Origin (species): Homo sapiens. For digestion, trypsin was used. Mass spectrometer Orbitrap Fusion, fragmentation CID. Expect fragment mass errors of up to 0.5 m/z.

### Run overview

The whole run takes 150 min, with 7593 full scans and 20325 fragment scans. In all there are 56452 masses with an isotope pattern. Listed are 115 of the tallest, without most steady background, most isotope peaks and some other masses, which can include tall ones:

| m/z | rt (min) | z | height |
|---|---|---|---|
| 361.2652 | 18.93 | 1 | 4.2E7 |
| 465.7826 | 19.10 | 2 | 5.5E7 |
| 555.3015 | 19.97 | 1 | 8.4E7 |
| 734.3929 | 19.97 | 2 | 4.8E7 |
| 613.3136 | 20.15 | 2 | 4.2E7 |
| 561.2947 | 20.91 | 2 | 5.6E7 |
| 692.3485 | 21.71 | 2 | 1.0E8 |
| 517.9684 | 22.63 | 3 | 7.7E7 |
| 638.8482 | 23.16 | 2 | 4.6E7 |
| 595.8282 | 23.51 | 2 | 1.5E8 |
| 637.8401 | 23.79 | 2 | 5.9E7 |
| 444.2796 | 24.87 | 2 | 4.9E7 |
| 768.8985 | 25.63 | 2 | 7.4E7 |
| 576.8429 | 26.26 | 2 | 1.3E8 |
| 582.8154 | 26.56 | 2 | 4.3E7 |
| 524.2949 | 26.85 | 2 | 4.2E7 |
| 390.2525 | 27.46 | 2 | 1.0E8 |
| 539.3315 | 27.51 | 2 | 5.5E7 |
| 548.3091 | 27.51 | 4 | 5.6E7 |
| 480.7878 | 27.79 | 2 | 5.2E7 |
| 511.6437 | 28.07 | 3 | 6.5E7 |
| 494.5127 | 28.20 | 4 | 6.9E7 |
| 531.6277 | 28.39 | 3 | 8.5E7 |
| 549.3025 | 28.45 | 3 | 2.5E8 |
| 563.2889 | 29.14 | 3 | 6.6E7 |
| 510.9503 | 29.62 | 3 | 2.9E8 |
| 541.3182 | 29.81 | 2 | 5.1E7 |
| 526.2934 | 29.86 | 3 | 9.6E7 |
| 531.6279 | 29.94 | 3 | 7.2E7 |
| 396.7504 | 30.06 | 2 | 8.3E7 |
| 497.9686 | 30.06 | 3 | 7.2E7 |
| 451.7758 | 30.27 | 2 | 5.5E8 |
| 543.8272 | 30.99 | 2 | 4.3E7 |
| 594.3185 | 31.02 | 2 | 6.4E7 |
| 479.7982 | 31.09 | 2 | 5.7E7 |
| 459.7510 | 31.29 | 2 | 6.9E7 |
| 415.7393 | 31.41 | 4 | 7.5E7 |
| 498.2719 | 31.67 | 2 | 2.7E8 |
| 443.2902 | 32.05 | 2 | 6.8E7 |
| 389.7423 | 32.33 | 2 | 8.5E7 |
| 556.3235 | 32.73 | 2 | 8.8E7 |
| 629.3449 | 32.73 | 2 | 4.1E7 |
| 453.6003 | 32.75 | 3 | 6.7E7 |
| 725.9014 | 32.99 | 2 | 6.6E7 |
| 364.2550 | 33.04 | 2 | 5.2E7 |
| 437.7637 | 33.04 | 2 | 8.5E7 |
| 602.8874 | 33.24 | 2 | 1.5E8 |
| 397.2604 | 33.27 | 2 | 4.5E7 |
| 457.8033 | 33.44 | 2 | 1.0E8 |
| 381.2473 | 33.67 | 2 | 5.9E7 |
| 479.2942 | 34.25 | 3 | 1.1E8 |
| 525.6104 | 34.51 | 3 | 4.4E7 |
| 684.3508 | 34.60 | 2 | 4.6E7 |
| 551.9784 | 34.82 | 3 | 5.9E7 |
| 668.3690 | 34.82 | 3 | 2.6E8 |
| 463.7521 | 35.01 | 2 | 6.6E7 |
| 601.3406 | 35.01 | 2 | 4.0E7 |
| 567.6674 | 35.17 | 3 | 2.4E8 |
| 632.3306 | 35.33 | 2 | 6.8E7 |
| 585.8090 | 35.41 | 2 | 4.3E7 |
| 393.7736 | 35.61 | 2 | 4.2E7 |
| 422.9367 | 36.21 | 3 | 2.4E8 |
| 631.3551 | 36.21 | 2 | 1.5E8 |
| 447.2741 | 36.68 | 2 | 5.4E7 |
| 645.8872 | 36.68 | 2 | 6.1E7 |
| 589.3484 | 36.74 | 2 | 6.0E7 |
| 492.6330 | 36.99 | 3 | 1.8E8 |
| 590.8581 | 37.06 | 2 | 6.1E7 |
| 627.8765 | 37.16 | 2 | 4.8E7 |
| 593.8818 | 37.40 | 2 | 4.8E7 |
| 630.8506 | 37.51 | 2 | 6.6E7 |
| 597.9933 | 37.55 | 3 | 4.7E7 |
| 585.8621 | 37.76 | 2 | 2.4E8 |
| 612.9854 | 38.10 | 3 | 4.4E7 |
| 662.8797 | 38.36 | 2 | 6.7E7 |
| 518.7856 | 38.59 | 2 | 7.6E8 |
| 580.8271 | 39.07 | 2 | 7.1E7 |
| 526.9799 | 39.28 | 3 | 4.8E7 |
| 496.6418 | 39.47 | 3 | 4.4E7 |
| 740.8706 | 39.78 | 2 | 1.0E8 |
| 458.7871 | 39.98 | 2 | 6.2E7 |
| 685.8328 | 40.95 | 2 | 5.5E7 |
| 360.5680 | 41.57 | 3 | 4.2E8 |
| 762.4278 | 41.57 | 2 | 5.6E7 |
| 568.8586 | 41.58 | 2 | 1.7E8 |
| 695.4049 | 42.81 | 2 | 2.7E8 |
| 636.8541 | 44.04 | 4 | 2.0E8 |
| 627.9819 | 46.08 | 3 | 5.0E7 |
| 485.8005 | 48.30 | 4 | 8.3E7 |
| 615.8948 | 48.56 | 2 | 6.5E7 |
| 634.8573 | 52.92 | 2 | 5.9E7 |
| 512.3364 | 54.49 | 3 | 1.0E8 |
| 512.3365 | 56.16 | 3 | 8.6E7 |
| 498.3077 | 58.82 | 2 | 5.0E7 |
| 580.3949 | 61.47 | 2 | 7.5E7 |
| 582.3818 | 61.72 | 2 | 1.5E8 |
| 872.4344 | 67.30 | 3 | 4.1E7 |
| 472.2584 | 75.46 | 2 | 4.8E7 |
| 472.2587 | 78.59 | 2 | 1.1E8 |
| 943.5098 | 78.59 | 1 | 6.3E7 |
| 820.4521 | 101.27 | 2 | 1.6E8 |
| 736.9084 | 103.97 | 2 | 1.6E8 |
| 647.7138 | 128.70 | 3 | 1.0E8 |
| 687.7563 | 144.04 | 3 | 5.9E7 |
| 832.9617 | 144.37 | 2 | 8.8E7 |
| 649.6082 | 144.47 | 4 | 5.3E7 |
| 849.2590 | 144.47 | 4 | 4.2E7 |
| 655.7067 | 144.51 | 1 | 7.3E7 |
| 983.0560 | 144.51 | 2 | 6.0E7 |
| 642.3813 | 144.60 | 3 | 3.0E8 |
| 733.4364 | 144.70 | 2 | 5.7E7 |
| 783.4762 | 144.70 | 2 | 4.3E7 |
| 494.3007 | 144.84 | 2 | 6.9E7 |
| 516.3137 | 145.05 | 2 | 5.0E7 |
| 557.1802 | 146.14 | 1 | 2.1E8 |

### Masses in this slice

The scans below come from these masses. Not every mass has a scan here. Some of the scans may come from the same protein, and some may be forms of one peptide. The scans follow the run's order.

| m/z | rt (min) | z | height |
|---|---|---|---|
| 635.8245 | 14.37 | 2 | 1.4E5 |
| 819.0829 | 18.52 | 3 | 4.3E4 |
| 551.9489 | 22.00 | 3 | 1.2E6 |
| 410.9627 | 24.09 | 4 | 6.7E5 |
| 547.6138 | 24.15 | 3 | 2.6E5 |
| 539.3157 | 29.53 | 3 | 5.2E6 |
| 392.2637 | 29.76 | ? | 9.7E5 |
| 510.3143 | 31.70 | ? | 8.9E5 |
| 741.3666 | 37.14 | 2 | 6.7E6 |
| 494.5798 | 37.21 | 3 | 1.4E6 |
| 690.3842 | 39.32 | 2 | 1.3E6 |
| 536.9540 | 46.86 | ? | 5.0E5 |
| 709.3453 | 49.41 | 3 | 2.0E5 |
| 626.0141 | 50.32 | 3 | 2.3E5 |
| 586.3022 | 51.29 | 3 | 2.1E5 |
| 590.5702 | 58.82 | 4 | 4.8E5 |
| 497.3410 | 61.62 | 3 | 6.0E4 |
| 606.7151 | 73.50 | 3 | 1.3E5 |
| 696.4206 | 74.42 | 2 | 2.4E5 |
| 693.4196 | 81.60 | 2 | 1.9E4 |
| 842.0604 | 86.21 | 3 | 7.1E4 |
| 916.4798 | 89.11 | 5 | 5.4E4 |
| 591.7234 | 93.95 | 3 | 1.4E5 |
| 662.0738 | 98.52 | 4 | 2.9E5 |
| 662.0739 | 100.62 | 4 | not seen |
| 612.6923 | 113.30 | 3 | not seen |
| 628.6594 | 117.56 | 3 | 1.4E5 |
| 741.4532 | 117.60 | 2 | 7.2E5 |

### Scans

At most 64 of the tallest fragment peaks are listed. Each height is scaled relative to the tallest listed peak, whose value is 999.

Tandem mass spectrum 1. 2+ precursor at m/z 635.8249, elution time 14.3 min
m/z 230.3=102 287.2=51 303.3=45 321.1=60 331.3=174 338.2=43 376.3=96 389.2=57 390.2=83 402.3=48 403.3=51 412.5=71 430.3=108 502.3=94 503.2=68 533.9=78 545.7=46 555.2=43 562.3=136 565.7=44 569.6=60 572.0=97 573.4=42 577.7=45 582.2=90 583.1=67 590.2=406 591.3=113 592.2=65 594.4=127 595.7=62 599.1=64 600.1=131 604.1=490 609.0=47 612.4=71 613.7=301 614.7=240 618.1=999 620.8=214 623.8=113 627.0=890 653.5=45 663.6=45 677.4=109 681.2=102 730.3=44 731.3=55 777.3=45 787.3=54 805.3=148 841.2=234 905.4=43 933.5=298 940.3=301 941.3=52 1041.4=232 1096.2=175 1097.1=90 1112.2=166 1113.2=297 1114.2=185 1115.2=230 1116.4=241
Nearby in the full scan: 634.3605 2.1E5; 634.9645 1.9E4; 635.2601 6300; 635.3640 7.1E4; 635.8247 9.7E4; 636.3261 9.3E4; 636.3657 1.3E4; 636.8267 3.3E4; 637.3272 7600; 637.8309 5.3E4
Plausible peptides:
#1 [+229.1629]-TVC[+57.0215]SQQYR (confidence 0.99)
Marked peaks: 627.0: parent-H2O^2, 590.2: b3, 940.3: y7, 933.5: b6, 841.2: y6, 331.3: b1, 805.3: b5, 562.3: a3, 594.4: y4, 591.3: b3+i, 677.4: b4, 430.3: b2, 681.2: y5, 321.1: y2-NH3, 787.3: b5-H2O, 941.3: y7+i, 402.3: a2, 777.3: a5, 303.3: a1, 905.4: a6, 338.2: y2

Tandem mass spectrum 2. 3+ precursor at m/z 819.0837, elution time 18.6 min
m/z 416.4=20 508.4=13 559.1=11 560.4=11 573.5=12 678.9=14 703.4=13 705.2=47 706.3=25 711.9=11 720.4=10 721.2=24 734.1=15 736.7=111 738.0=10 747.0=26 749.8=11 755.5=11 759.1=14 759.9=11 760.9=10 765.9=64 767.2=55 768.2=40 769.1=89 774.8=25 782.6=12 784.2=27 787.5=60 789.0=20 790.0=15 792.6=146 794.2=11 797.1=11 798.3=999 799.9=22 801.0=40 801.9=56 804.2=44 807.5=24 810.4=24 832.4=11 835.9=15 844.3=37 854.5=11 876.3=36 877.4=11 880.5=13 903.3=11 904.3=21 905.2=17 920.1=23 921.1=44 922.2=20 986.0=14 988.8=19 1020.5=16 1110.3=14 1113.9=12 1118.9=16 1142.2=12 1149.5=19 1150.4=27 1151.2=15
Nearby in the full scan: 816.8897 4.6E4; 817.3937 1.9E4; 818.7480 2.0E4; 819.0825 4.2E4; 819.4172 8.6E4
Plausible peptides:
#1 [+229.1629]-ADSSDK[+229.1629]M[+15.9949]PNDQASGSGGK[+229.1629] (confidence 0.90)
Marked peaks: 792.6: y7, 705.2: b5, 706.3: b5+i, 721.2: y6

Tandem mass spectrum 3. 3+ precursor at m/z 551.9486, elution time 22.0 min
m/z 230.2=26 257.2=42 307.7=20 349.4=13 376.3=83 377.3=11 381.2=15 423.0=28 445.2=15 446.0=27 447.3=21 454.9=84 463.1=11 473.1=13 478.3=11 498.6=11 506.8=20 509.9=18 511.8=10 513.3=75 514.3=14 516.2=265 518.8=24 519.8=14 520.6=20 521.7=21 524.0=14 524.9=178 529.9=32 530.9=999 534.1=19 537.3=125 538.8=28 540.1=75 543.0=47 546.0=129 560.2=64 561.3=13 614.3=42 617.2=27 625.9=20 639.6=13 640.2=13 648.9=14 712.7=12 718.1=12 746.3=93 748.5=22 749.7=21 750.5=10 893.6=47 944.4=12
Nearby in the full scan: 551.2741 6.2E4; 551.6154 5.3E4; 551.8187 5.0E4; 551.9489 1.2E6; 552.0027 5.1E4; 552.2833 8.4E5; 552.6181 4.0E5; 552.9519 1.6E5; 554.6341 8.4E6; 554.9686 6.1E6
Plausible peptides:
#1 [+229.1629]-SQN[+0.9840]GEFM[+15.9949]THK[+229.1629] (confidence 0.95)
Marked peaks: 546.0: parent-H2O^3, 746.3: b5, 454.9: y5^2, 376.3: y1, 513.3: y2, 560.2: b3, 257.2: y2^2, 614.3: y3, 538.8: y7-H2O^2, 617.2: b4, 447.3: b6^2, 307.7: y3^2, 514.3: y2+i, 561.3: b3+i, 377.3: y1+i

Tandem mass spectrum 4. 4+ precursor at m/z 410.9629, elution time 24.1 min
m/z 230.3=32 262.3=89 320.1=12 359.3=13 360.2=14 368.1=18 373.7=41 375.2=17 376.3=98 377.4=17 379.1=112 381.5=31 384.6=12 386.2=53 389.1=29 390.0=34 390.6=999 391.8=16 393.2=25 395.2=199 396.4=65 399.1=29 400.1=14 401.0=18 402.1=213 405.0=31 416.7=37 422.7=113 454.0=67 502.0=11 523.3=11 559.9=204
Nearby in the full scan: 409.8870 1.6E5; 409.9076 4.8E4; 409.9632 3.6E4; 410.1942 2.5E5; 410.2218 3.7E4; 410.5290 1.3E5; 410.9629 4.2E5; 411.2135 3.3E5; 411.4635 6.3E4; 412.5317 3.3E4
Plausible peptides:
#1 [+229.1629]-HHLC[+57.0215]EPDM[+15.9949]K[+229.1629] (confidence 0.99)
Marked peaks: 559.9: b7^2, 422.7: b8^3, 376.3: y1, 262.3: y2^2, 377.4: y1+i

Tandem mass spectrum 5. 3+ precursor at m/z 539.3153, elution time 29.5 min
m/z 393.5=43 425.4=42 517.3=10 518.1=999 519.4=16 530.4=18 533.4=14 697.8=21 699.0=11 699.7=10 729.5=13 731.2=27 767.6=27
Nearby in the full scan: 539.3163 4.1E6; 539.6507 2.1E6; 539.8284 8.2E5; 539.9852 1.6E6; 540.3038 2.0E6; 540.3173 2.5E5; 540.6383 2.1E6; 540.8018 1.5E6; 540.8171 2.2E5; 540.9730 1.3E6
Plausible peptides:
#1 [+229.1629]-M[+15.9949]K[+229.1629]DVYEK[+229.1629] (confidence 0.60)
Marked peaks: 425.4: b3^2, 767.6: y4

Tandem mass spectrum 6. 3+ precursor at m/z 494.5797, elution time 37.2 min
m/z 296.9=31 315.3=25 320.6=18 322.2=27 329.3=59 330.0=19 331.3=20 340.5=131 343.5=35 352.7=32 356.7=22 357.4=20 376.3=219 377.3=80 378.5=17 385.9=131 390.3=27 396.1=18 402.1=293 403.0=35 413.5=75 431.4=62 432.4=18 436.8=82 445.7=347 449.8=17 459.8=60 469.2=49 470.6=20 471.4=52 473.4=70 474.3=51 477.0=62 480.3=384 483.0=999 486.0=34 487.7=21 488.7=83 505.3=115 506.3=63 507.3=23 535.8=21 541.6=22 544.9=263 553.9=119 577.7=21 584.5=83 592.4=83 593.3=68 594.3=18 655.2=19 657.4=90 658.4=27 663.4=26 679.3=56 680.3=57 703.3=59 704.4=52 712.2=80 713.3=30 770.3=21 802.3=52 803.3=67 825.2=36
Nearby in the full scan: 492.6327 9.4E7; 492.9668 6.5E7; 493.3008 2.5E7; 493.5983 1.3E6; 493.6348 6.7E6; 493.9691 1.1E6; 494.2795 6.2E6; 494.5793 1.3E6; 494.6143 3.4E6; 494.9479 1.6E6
Plausible peptides:
#1 [+229.1629]-SNPEIQDFM[+15.9949]R (confidence 0.90)
Marked peaks: 385.9: b5^2, 657.4: b4, 584.5: y4, 488.7: parent-H2O^3, 712.2: y5, 431.4: b2, 713.3: y5+i, 658.4: b4+i, 322.2: y2, 432.4: b2+i

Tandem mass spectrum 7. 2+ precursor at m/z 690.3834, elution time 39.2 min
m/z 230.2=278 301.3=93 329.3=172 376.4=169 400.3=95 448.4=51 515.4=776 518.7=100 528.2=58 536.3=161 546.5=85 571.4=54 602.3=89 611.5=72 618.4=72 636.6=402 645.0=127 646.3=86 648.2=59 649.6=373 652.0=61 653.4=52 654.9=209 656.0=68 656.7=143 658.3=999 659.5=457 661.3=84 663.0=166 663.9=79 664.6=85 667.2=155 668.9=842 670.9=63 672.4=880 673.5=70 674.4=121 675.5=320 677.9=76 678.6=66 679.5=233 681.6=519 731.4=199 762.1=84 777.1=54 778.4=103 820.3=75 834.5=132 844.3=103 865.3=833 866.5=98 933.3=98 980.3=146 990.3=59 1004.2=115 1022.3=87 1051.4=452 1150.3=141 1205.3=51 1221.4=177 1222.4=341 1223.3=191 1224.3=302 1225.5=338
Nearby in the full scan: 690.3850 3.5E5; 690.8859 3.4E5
Plausible peptides:
#1 [+229.1629]-VADSELC[+57.0215]K[+229.1629] (confidence 0.99)
Marked peaks: 515.4: b3, 681.6: parent-H2O^2, 1051.4: y7, 649.6: y3, 731.4: b5, 329.3: b1, 376.4: y1, 536.3: y2, 778.4: y4, 400.3: b2, 301.3: a1, 602.3: b4

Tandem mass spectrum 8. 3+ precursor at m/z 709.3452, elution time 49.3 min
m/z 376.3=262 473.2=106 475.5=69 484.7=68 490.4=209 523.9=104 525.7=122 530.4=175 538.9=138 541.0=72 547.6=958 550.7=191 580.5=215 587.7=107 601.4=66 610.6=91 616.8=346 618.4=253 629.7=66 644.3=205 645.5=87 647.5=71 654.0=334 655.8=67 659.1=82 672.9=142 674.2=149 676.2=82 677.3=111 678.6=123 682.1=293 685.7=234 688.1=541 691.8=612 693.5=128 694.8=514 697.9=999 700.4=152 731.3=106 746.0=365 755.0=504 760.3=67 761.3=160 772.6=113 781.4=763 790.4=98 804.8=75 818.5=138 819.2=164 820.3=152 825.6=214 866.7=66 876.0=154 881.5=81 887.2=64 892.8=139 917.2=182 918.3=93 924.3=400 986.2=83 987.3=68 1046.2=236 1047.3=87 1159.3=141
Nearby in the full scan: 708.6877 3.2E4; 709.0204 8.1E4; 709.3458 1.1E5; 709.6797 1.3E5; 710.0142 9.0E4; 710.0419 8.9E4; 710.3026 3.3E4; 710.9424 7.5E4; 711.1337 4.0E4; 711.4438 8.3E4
Plausible peptides:
#1 [+229.1629]-NNGESWELM[+15.9949]DSAGNK[+229.1629] (confidence 0.99)
Marked peaks: 547.6: y3, 781.4: b12-H2O^2, 755.0: b11^2, 746.0: b11-H2O^2, 654.0: b9^2, 376.3: y1, 618.4: y4, 580.5: b8^2, 490.4: y2, 644.3: b4, 819.2: b13^2, 876.0: b14^2, 731.3: b5, 523.9: b7^2, 790.4: b12^2, 541.0: y8^2, 484.7: y7^2, 601.4: y4-NH3

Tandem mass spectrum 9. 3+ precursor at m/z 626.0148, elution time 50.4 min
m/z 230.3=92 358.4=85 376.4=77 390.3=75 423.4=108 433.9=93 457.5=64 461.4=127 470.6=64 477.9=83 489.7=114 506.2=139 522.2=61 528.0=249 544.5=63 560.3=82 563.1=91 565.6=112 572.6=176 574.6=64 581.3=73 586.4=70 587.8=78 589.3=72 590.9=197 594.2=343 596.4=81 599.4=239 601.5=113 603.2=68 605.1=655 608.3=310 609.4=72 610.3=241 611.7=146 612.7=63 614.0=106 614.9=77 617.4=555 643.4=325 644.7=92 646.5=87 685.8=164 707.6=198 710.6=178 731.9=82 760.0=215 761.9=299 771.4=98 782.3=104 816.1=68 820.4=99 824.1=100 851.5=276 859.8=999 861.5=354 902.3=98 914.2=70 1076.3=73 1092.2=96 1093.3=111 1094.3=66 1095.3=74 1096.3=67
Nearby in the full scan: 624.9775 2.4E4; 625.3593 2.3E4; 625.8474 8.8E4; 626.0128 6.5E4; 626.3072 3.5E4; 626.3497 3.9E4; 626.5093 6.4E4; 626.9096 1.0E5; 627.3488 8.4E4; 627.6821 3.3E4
Plausible peptides:
#1 [+229.1629]-QVADQMWQAGK[+229.1629]R (confidence 0.99)
Marked peaks: 617.4: y8^2, 643.4: b4, 851.5: b11^2, 760.0: y11^2, 710.6: y10^2, 771.4: b5, 902.3: b6, 644.7: b9^2, 358.4: b1, 589.3: y3, 457.5: b2

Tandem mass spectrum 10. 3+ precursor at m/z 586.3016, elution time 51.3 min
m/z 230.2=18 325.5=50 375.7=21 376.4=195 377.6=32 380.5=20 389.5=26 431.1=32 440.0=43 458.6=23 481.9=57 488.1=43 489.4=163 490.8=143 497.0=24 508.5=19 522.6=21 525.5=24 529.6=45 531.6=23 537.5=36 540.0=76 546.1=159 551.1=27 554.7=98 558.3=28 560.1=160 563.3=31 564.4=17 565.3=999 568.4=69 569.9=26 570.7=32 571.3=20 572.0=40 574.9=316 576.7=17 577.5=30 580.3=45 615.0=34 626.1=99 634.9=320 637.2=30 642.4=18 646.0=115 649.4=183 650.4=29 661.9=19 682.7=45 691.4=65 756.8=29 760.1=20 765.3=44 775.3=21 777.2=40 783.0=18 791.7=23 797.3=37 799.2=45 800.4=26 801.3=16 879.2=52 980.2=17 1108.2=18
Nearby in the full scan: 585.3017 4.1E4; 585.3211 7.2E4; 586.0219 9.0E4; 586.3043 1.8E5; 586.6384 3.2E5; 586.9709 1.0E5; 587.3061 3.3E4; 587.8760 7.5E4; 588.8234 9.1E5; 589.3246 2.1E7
Plausible peptides:
#1 [+229.1629]-EGDSFNTQC[+57.0215]LK[+229.1629] (confidence 0.99)
Marked peaks: 634.9: b9^2, 376.4: y1, 649.4: y3, 489.4: y2, 546.1: b8-H2O^2, 490.8: b7^2, 626.1: b9-H2O^2, 554.7: b8^2, 765.3: b5, 650.4: y3+i, 497.0: y6^2

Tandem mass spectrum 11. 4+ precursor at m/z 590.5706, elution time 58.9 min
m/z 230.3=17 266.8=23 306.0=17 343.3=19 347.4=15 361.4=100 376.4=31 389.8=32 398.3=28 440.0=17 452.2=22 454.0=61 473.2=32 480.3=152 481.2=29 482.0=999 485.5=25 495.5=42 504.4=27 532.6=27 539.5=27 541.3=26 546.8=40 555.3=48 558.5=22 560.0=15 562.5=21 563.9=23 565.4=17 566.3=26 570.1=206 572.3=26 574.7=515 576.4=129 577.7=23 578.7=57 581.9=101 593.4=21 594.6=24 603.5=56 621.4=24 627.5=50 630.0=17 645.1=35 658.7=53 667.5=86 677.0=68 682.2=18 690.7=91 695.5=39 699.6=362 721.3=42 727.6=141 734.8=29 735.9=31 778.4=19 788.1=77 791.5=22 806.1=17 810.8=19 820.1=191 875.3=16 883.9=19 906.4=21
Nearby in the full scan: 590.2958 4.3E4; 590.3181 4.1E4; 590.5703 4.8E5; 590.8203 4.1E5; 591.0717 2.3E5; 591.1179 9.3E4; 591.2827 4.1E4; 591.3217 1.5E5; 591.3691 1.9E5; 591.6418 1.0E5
Plausible peptides:
#1 [+229.1629]-LHLQGQTM[+15.9949]QDPFGEK[+229.1629]R (confidence 0.99)
Marked peaks: 482.0: y6^2, 699.6: b10^2, 820.1: y12^2, 480.3: b2, 727.6: y10^2, 361.4: b4^2, 690.7: b10-H2O^2 or b10-NH3^2, 677.0: y9^2, 603.5: y8^2, 721.3: b4, 481.2: b2+i, 791.5: y11^2, 906.4: b6, 593.4: b3

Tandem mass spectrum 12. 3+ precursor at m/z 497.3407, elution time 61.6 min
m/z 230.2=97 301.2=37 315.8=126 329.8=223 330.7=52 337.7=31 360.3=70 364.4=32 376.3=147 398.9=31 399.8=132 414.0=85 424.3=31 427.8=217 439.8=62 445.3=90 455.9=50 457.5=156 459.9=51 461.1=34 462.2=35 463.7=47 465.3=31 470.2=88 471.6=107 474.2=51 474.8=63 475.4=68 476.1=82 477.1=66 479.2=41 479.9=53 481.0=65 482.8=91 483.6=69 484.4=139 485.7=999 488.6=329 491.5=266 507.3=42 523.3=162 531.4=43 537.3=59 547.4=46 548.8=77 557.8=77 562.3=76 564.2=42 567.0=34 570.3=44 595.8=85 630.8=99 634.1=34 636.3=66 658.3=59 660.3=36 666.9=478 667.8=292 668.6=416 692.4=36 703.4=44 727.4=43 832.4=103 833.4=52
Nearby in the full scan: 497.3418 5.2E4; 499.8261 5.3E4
Plausible peptides:
#1 [+229.1629]-AK[+229.1629]PVIFK[+229.1629] (confidence 0.98)
Marked peaks: 491.5: parent-H2O^3, 329.8: b2^2, 427.8: b4^2, 523.3: y2, 376.3: y1, 484.4: b5^2, 832.4: y5, 595.8: y6^2, 636.3: y3, 833.4: y5+i, 301.2: b1

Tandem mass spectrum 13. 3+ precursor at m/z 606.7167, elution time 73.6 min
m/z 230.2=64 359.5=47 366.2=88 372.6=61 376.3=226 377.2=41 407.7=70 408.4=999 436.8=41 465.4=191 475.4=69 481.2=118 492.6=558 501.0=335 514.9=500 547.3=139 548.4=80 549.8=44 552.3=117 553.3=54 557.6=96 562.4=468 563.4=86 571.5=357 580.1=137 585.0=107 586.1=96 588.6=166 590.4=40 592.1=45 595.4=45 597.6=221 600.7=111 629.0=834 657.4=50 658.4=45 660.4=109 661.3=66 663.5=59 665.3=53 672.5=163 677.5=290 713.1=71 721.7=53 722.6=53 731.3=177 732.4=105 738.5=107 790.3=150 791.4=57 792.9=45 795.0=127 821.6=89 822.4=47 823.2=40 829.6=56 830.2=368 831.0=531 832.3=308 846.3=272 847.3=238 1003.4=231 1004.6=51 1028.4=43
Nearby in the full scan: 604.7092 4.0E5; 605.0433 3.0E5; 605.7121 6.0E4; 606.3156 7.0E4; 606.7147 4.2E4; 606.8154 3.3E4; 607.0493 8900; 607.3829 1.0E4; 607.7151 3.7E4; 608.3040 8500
Plausible peptides:
#1 [+229.1629]-IK[+229.1629]DGGVIDSVK[+229.1629] (confidence 0.99)
Marked peaks: 408.4: b3^2, 629.0: b8^2, 514.9: b6^2, 562.4: y3, 571.5: b7^2, 677.5: y4, 1003.4: y8, 376.3: y1, 672.5: b9^2 or a2, 790.3: y5, 600.7: parent-H2O^3, 660.4: y4-NH3, 738.5: y10^2, 563.4: y3+i, 475.4: y2, 791.4: y5+i, 377.2: y1+i

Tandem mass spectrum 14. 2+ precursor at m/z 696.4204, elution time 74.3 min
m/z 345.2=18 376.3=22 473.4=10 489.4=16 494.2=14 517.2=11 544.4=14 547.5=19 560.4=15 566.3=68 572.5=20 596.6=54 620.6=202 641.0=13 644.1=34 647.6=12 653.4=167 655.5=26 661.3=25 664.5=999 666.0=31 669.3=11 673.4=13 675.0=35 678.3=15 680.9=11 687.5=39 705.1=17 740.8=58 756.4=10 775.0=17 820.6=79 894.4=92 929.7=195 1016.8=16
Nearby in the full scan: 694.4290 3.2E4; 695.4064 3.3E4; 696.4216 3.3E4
Plausible peptides:
#1 [+229.1629]-DQVM[+15.9949]LALK[+229.1629] (confidence 0.90)
Marked peaks: 820.6: y5, 687.5: parent-H2O^2, 655.5: y4-H2O, 376.3: y1, 572.5: b3

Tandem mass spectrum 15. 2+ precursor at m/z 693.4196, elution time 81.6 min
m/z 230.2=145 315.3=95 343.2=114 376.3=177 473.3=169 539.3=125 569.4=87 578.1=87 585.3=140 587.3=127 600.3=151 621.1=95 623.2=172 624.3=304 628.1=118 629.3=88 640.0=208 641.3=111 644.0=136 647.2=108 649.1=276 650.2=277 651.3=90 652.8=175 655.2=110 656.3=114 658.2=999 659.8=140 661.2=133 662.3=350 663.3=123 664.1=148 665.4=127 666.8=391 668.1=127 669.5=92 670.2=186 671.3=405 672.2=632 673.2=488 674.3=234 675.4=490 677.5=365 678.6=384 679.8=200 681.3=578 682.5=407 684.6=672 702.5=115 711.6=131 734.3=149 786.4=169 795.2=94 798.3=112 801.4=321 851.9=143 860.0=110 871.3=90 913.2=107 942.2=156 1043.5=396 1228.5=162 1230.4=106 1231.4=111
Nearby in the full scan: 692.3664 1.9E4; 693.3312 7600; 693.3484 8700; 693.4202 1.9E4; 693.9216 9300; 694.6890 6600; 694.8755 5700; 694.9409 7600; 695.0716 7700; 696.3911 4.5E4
Plausible peptides:
#1 [+229.1629]-LTGVSNPITVR (confidence 0.90)
Marked peaks: 684.6: parent-H2O^2, 1043.5: y10, 801.4: b6, 473.3: a3, 786.4: y7, 600.3: b4, 585.3: y5, 343.2: b1, 315.3: a1, 669.5: b5-H2O

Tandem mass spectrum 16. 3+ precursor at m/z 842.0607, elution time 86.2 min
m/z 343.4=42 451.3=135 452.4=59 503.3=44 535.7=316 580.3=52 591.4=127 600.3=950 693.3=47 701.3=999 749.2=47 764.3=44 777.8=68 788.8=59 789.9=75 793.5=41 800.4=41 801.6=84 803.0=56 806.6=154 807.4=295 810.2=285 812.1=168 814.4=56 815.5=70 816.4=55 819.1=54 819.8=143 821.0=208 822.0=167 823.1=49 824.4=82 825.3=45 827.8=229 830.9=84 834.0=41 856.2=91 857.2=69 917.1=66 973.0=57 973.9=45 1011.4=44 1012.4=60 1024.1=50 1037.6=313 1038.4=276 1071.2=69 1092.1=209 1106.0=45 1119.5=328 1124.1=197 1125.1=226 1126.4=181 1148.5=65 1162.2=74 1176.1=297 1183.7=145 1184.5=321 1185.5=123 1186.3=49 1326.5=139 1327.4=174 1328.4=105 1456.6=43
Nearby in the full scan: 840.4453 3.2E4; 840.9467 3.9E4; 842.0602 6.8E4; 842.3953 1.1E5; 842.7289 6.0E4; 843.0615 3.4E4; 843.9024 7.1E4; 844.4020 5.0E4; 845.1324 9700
Plausible peptides:
#1 [+229.1629]-LC[+57.0215]TC[+57.0215]GTSDSDEGRYIEYIR (confidence 0.99)
Marked peaks: 701.3: y11^2, 600.3: y9^2, 535.7: y8^2, 1037.6: b16^2, 821.0: b5, 1124.1: b8, 1326.5: b10, 451.3: y3, 856.2: y6, 801.6: y13^2, 1012.4: y7, 973.0: b15^2, 749.2: y12-H2O^2, 693.3: y5, 1011.4: y17^2, 764.3: b4

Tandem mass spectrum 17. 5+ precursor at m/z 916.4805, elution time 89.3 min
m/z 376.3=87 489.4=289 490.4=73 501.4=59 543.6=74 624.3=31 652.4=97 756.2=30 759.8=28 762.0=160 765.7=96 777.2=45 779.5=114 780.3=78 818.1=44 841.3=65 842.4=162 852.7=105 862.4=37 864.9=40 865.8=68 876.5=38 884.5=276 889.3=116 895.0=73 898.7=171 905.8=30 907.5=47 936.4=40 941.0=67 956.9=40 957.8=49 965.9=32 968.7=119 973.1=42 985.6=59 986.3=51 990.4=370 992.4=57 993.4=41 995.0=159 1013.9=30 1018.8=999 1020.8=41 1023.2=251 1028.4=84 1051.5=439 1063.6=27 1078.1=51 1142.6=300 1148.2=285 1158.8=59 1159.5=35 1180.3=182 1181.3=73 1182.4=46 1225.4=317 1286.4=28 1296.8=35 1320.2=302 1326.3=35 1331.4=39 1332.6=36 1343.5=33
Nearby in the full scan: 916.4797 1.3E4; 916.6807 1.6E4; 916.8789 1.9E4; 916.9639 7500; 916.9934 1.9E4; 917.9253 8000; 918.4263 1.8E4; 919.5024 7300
Plausible peptides:
#1 [+229.1629]-GSSPQNTTTPK[+229.1629]PSVEGQQPAAAAAC[+57.0215]EPVDHAQSESILK[+229.1629] at M+2 (confidence 0.90)
Marked peaks: 1142.6: b18^2, 489.4: y2, 884.5: b7-NH3, 779.5: b11^2, 765.7: y20^3, 376.3: y1, 1028.4: y17^2, 490.4: y2+i, 1078.1: b17^2, 1063.6: y18^2

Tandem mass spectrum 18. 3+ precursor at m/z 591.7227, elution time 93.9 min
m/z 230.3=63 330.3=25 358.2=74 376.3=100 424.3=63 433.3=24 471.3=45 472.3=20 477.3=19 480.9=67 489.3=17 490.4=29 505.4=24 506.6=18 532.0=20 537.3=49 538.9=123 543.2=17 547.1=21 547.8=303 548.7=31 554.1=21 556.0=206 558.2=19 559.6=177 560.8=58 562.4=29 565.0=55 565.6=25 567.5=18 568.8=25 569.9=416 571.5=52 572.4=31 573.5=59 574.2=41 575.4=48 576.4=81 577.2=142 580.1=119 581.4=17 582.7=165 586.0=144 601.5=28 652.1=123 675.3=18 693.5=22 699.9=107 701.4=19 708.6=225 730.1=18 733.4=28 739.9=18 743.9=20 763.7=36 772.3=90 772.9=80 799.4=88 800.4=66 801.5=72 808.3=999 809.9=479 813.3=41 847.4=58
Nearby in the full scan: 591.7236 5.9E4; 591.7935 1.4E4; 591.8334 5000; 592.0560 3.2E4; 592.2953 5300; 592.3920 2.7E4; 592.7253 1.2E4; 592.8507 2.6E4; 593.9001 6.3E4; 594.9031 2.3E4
Plausible peptides:
#1 [+229.1629]-QLTQLINK[+229.1629]K[+229.1629] (confidence 0.99)
Marked peaks: 708.6: y8^2, 586.0: parent-H2O^3, 652.1: y7^2, 376.3: y1, 480.9: y4^2, 471.3: b2, 601.5: y6^2, 330.3: a1

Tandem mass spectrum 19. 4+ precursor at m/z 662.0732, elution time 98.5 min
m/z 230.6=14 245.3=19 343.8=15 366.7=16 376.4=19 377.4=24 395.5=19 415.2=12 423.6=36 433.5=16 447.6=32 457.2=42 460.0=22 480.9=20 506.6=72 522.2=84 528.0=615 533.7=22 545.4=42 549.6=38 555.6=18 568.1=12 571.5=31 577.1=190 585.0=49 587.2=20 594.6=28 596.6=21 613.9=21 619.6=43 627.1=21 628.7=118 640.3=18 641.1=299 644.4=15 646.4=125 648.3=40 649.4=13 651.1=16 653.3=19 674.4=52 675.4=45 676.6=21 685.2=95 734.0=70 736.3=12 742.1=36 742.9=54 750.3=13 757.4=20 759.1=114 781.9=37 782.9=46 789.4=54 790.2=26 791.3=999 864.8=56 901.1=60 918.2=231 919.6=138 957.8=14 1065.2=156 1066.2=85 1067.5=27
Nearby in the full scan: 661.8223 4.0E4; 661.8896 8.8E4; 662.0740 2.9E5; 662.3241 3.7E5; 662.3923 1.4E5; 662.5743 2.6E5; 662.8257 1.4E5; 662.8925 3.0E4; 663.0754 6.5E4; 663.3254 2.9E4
Plausible peptides:
#1 [+229.1629]-FPAEDEFPDLSAHN[+0.9840]NHM[+15.9949]AK[+229.1629] (confidence 0.60)
#2 [+229.1629]-FPAEDEFPDLSAHNN[+0.9840]HM[+15.9949]AK[+229.1629] (confidence 0.35)
Positional isomers that this scan does not fully resolve.
Marked peaks, taking the likeliest candidate: 791.3: y12^2, 528.0: y12^3, 918.2: b6, 577.1: y3-NH3 or y13^3, 1065.2: b7, 646.4: a4, 628.7: y9^2, 685.2: y10^2, 1066.2: b7+i, 901.1: b14^2, 789.4: b5, 674.4: b4, 545.4: b3, 377.4: b1

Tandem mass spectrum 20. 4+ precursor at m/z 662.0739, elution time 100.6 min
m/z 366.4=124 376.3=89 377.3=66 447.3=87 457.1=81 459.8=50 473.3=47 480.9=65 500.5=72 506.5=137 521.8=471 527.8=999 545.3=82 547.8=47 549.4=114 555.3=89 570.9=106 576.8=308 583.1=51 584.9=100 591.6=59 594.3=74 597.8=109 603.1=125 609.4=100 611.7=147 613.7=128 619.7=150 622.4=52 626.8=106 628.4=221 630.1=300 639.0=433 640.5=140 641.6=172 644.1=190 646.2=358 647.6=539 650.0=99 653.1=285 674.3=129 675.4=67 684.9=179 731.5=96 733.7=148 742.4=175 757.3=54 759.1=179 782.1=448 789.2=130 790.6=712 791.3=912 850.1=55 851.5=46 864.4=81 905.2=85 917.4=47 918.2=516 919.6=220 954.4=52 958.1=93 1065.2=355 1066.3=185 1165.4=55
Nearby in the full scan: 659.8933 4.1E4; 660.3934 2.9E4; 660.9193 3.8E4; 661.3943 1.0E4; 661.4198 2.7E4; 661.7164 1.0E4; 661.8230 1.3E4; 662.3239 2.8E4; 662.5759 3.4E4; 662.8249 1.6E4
Plausible peptides:
#1 [+229.1629]-FPAEDEFPDLSAHNN[+0.9840]HM[+15.9949]AK[+229.1629] (confidence 0.55)
#2 [+229.1629]-FPAEDEFPDLSAHN[+0.9840]NHM[+15.9949]AK[+229.1629] (confidence 0.40)
Positional isomers that this scan does not fully resolve.
Marked peaks, taking the likeliest candidate: 527.8: y12^3, 791.3: y12^2, 918.2: b6, 576.8: y13^3, 628.4: y9^2, 684.9: y10^2 or b16^3, 742.4: y11^2, 789.2: b5, 674.3: b4, 366.4: y4^2, 549.4: y7^2, 584.9: y8^2, 731.5: y4, 958.1: b15^2, 376.3: y1, 447.3: y2, 545.3: b3, 457.1: y10^3, 864.4: y13^2, 594.3: y3, 675.4: b4+i, 480.9: y6^2

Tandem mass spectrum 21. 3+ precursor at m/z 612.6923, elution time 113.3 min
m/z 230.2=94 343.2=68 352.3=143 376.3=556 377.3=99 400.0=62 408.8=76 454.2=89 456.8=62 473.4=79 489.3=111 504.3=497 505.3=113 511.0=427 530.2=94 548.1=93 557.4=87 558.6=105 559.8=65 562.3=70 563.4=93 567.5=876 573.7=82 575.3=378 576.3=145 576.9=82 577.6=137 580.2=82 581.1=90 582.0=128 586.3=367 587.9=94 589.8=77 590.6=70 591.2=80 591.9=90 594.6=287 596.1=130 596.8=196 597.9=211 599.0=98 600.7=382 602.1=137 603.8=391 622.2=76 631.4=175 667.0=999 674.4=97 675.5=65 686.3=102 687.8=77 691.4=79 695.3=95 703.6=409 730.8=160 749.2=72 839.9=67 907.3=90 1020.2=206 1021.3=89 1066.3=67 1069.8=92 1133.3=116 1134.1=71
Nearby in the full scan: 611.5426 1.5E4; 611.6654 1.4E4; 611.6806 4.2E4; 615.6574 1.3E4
Plausible peptides:
#1 [+229.1629]-ALTYNDLIQAQK[+229.1629] (confidence 0.99)
Marked peaks: 667.0: b10^2, 567.5: b8^2, 376.3: y1, 504.3: y2, 511.0: b7^2, 703.6: y4, 575.3: y3, 631.4: b9^2, 730.8: b11^2, 576.3: y3+i, 352.3: y4^2, 505.3: y2+i, 686.3: y4-NH3, 377.3: y1+i, 907.3: b6, 454.2: b6^2, 557.4: y3-H2O, 580.2: y8^2, 408.8: y5^2, 622.2: b9-H2O^2

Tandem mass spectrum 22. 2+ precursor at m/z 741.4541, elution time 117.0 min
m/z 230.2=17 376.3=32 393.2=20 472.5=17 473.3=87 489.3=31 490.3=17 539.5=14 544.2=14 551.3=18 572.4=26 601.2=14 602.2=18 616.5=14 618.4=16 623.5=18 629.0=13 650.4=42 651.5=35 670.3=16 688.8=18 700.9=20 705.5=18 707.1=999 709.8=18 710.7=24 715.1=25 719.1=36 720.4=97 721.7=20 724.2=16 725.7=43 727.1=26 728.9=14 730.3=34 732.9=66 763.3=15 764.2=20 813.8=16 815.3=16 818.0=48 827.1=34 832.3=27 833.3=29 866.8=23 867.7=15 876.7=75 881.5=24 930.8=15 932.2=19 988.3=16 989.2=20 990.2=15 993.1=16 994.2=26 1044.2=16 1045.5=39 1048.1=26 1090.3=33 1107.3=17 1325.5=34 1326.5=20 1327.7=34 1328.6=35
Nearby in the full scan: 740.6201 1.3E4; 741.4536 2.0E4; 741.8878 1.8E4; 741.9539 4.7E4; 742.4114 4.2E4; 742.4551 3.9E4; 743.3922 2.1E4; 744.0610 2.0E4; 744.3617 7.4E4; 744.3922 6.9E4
Plausible peptides:
#1 [+229.1629]-YTGVLTELK[+229.1629] (confidence 0.90)
Marked peaks: 650.4: b4, 376.3: y1, 489.3: y2, 393.2: b1

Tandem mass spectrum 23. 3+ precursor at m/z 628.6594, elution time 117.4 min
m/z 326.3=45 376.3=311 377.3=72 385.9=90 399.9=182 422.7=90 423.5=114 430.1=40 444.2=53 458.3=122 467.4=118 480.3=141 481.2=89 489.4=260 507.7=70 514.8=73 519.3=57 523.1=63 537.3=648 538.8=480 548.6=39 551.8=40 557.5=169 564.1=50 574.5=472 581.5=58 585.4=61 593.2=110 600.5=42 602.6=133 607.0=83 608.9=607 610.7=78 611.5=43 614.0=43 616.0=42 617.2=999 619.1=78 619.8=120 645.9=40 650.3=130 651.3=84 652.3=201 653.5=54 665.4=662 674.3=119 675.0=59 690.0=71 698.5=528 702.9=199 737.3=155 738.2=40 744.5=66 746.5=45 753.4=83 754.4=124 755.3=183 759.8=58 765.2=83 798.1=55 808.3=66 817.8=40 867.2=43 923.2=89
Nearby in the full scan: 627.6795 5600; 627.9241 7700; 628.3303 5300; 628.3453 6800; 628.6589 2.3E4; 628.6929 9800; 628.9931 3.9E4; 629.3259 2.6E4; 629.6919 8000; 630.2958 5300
Plausible peptides:
#1 [+229.1629]-HGINFYDASLGTFGR (confidence 0.99)
Marked peaks: 617.2: y11^2, 665.4: b10-H2O^2 or y12-H2O^2, 537.3: y5 or b3, 538.8: b7^2, 574.5: b8^2, 702.9: b11^2, 399.9: b5^2, 737.3: y7, 480.3: y4, 650.3: y6, 674.3: y12^2 or b10^2, 753.4: b12^2, 738.2: y7+i

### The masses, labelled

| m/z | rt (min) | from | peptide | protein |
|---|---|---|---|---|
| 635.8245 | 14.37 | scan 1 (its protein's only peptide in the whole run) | [+229.1629]-TVC[+57.0215]SQQYR | INF2 (rests on one peptide) |
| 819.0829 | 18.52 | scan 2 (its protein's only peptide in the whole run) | [+229.1629]-ADSSDK[+229.1629]M[+15.9949]PNDQASGSGGK[+229.1629] | NEO1 (rests on one peptide) |
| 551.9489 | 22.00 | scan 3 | [+229.1629]-SQN[+0.9840]GEFM[+15.9949]THK[+229.1629] | CALD1 |
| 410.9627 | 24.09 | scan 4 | [+229.1629]-HHLC[+57.0215]EPDM[+15.9949]K[+229.1629] | MMS19 |
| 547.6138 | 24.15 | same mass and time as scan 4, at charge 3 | [+229.1629]-HHLC[+57.0215]EPDM[+15.9949]K[+229.1629] | MMS19 |
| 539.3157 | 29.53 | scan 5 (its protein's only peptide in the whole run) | [+229.1629]-M[+15.9949]K[+229.1629]DVYEK[+229.1629] (uncertain) | FNBP1L (or a close relative), if the peptide is right (rests on one peptide) |
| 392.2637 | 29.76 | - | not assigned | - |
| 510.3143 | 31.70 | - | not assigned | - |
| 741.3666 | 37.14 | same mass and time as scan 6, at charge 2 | [+229.1629]-SNPEIQDFM[+15.9949]R | HEXA |
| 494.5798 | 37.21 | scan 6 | [+229.1629]-SNPEIQDFM[+15.9949]R | HEXA |
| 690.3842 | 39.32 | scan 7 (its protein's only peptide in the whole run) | [+229.1629]-VADSELC[+57.0215]K[+229.1629] | CIP2A (rests on one peptide) |
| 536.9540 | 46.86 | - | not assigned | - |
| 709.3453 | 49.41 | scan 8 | [+229.1629]-NNGESWELM[+15.9949]DSAGNK[+229.1629] | PPL |
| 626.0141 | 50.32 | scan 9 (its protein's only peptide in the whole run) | [+229.1629]-QVADQMWQAGK[+229.1629]R | YIPF3 (rests on one peptide) |
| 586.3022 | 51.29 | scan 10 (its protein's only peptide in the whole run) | [+229.1629]-EGDSFNTQC[+57.0215]LK[+229.1629] | TRAPPC12 (rests on one peptide) |
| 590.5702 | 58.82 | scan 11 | [+229.1629]-LHLQGQTM[+15.9949]QDPFGEK[+229.1629]R | UBE2Z |
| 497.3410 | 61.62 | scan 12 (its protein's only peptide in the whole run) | [+229.1629]-AK[+229.1629]PVIFK[+229.1629] | GREB1 (rests on one peptide) |
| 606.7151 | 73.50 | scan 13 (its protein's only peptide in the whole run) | [+229.1629]-IK[+229.1629]DGGVIDSVK[+229.1629] | GIPC2 (rests on one peptide) |
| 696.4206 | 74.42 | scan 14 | [+229.1629]-DQVM[+15.9949]LALK[+229.1629] | TRIP11 |
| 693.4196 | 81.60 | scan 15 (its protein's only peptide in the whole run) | [+229.1629]-LTGVSNPITVR | OLFM2 (rests on one peptide) |
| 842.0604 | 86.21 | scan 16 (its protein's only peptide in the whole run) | [+229.1629]-LC[+57.0215]TC[+57.0215]GTSDSDEGRYIEYIR | SLC2A13 (rests on one peptide) |
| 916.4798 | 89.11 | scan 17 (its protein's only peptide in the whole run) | [+229.1629]-GSSPQNTTTPK[+229.1629]PSVEGQQPAAAAAC[+57.0215]EPVDHAQSESILK[+229.1629] at M+2 | INF2 (rests on one peptide) |
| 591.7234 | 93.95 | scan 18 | [+229.1629]-QLTQLINK[+229.1629]K[+229.1629] | TRIP11 |
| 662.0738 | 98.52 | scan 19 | [+229.1629]-FPAEDEFPDLSAHN[+0.9840]NHM[+15.9949]AK[+229.1629] (site uncertain) | CKB |
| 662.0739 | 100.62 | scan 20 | [+229.1629]-FPAEDEFPDLSAHNN[+0.9840]HM[+15.9949]AK[+229.1629] (site uncertain) | CKB |
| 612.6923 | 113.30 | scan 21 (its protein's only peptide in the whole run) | [+229.1629]-ALTYNDLIQAQK[+229.1629] | DOT1L (rests on one peptide) |
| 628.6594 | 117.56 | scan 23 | [+229.1629]-HGINFYDASLGTFGR | URB1 |
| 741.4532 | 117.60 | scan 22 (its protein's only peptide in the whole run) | [+229.1629]-YTGVLTELK[+229.1629] | GLDC (rests on one peptide) |

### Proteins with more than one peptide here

- Scans 1 and 17: 2 peptides of Inverted formin-2 (INF2, Q27J81). These scans cover residues 170-177 and 370-407 of its 1249 residues.
- Scans 14 and 18: 2 peptides of Thyroid receptor-interacting protein 11 (TRIP11, Q15643). These scans cover residues 805-813 and 1547-1554 of its 1979 residues.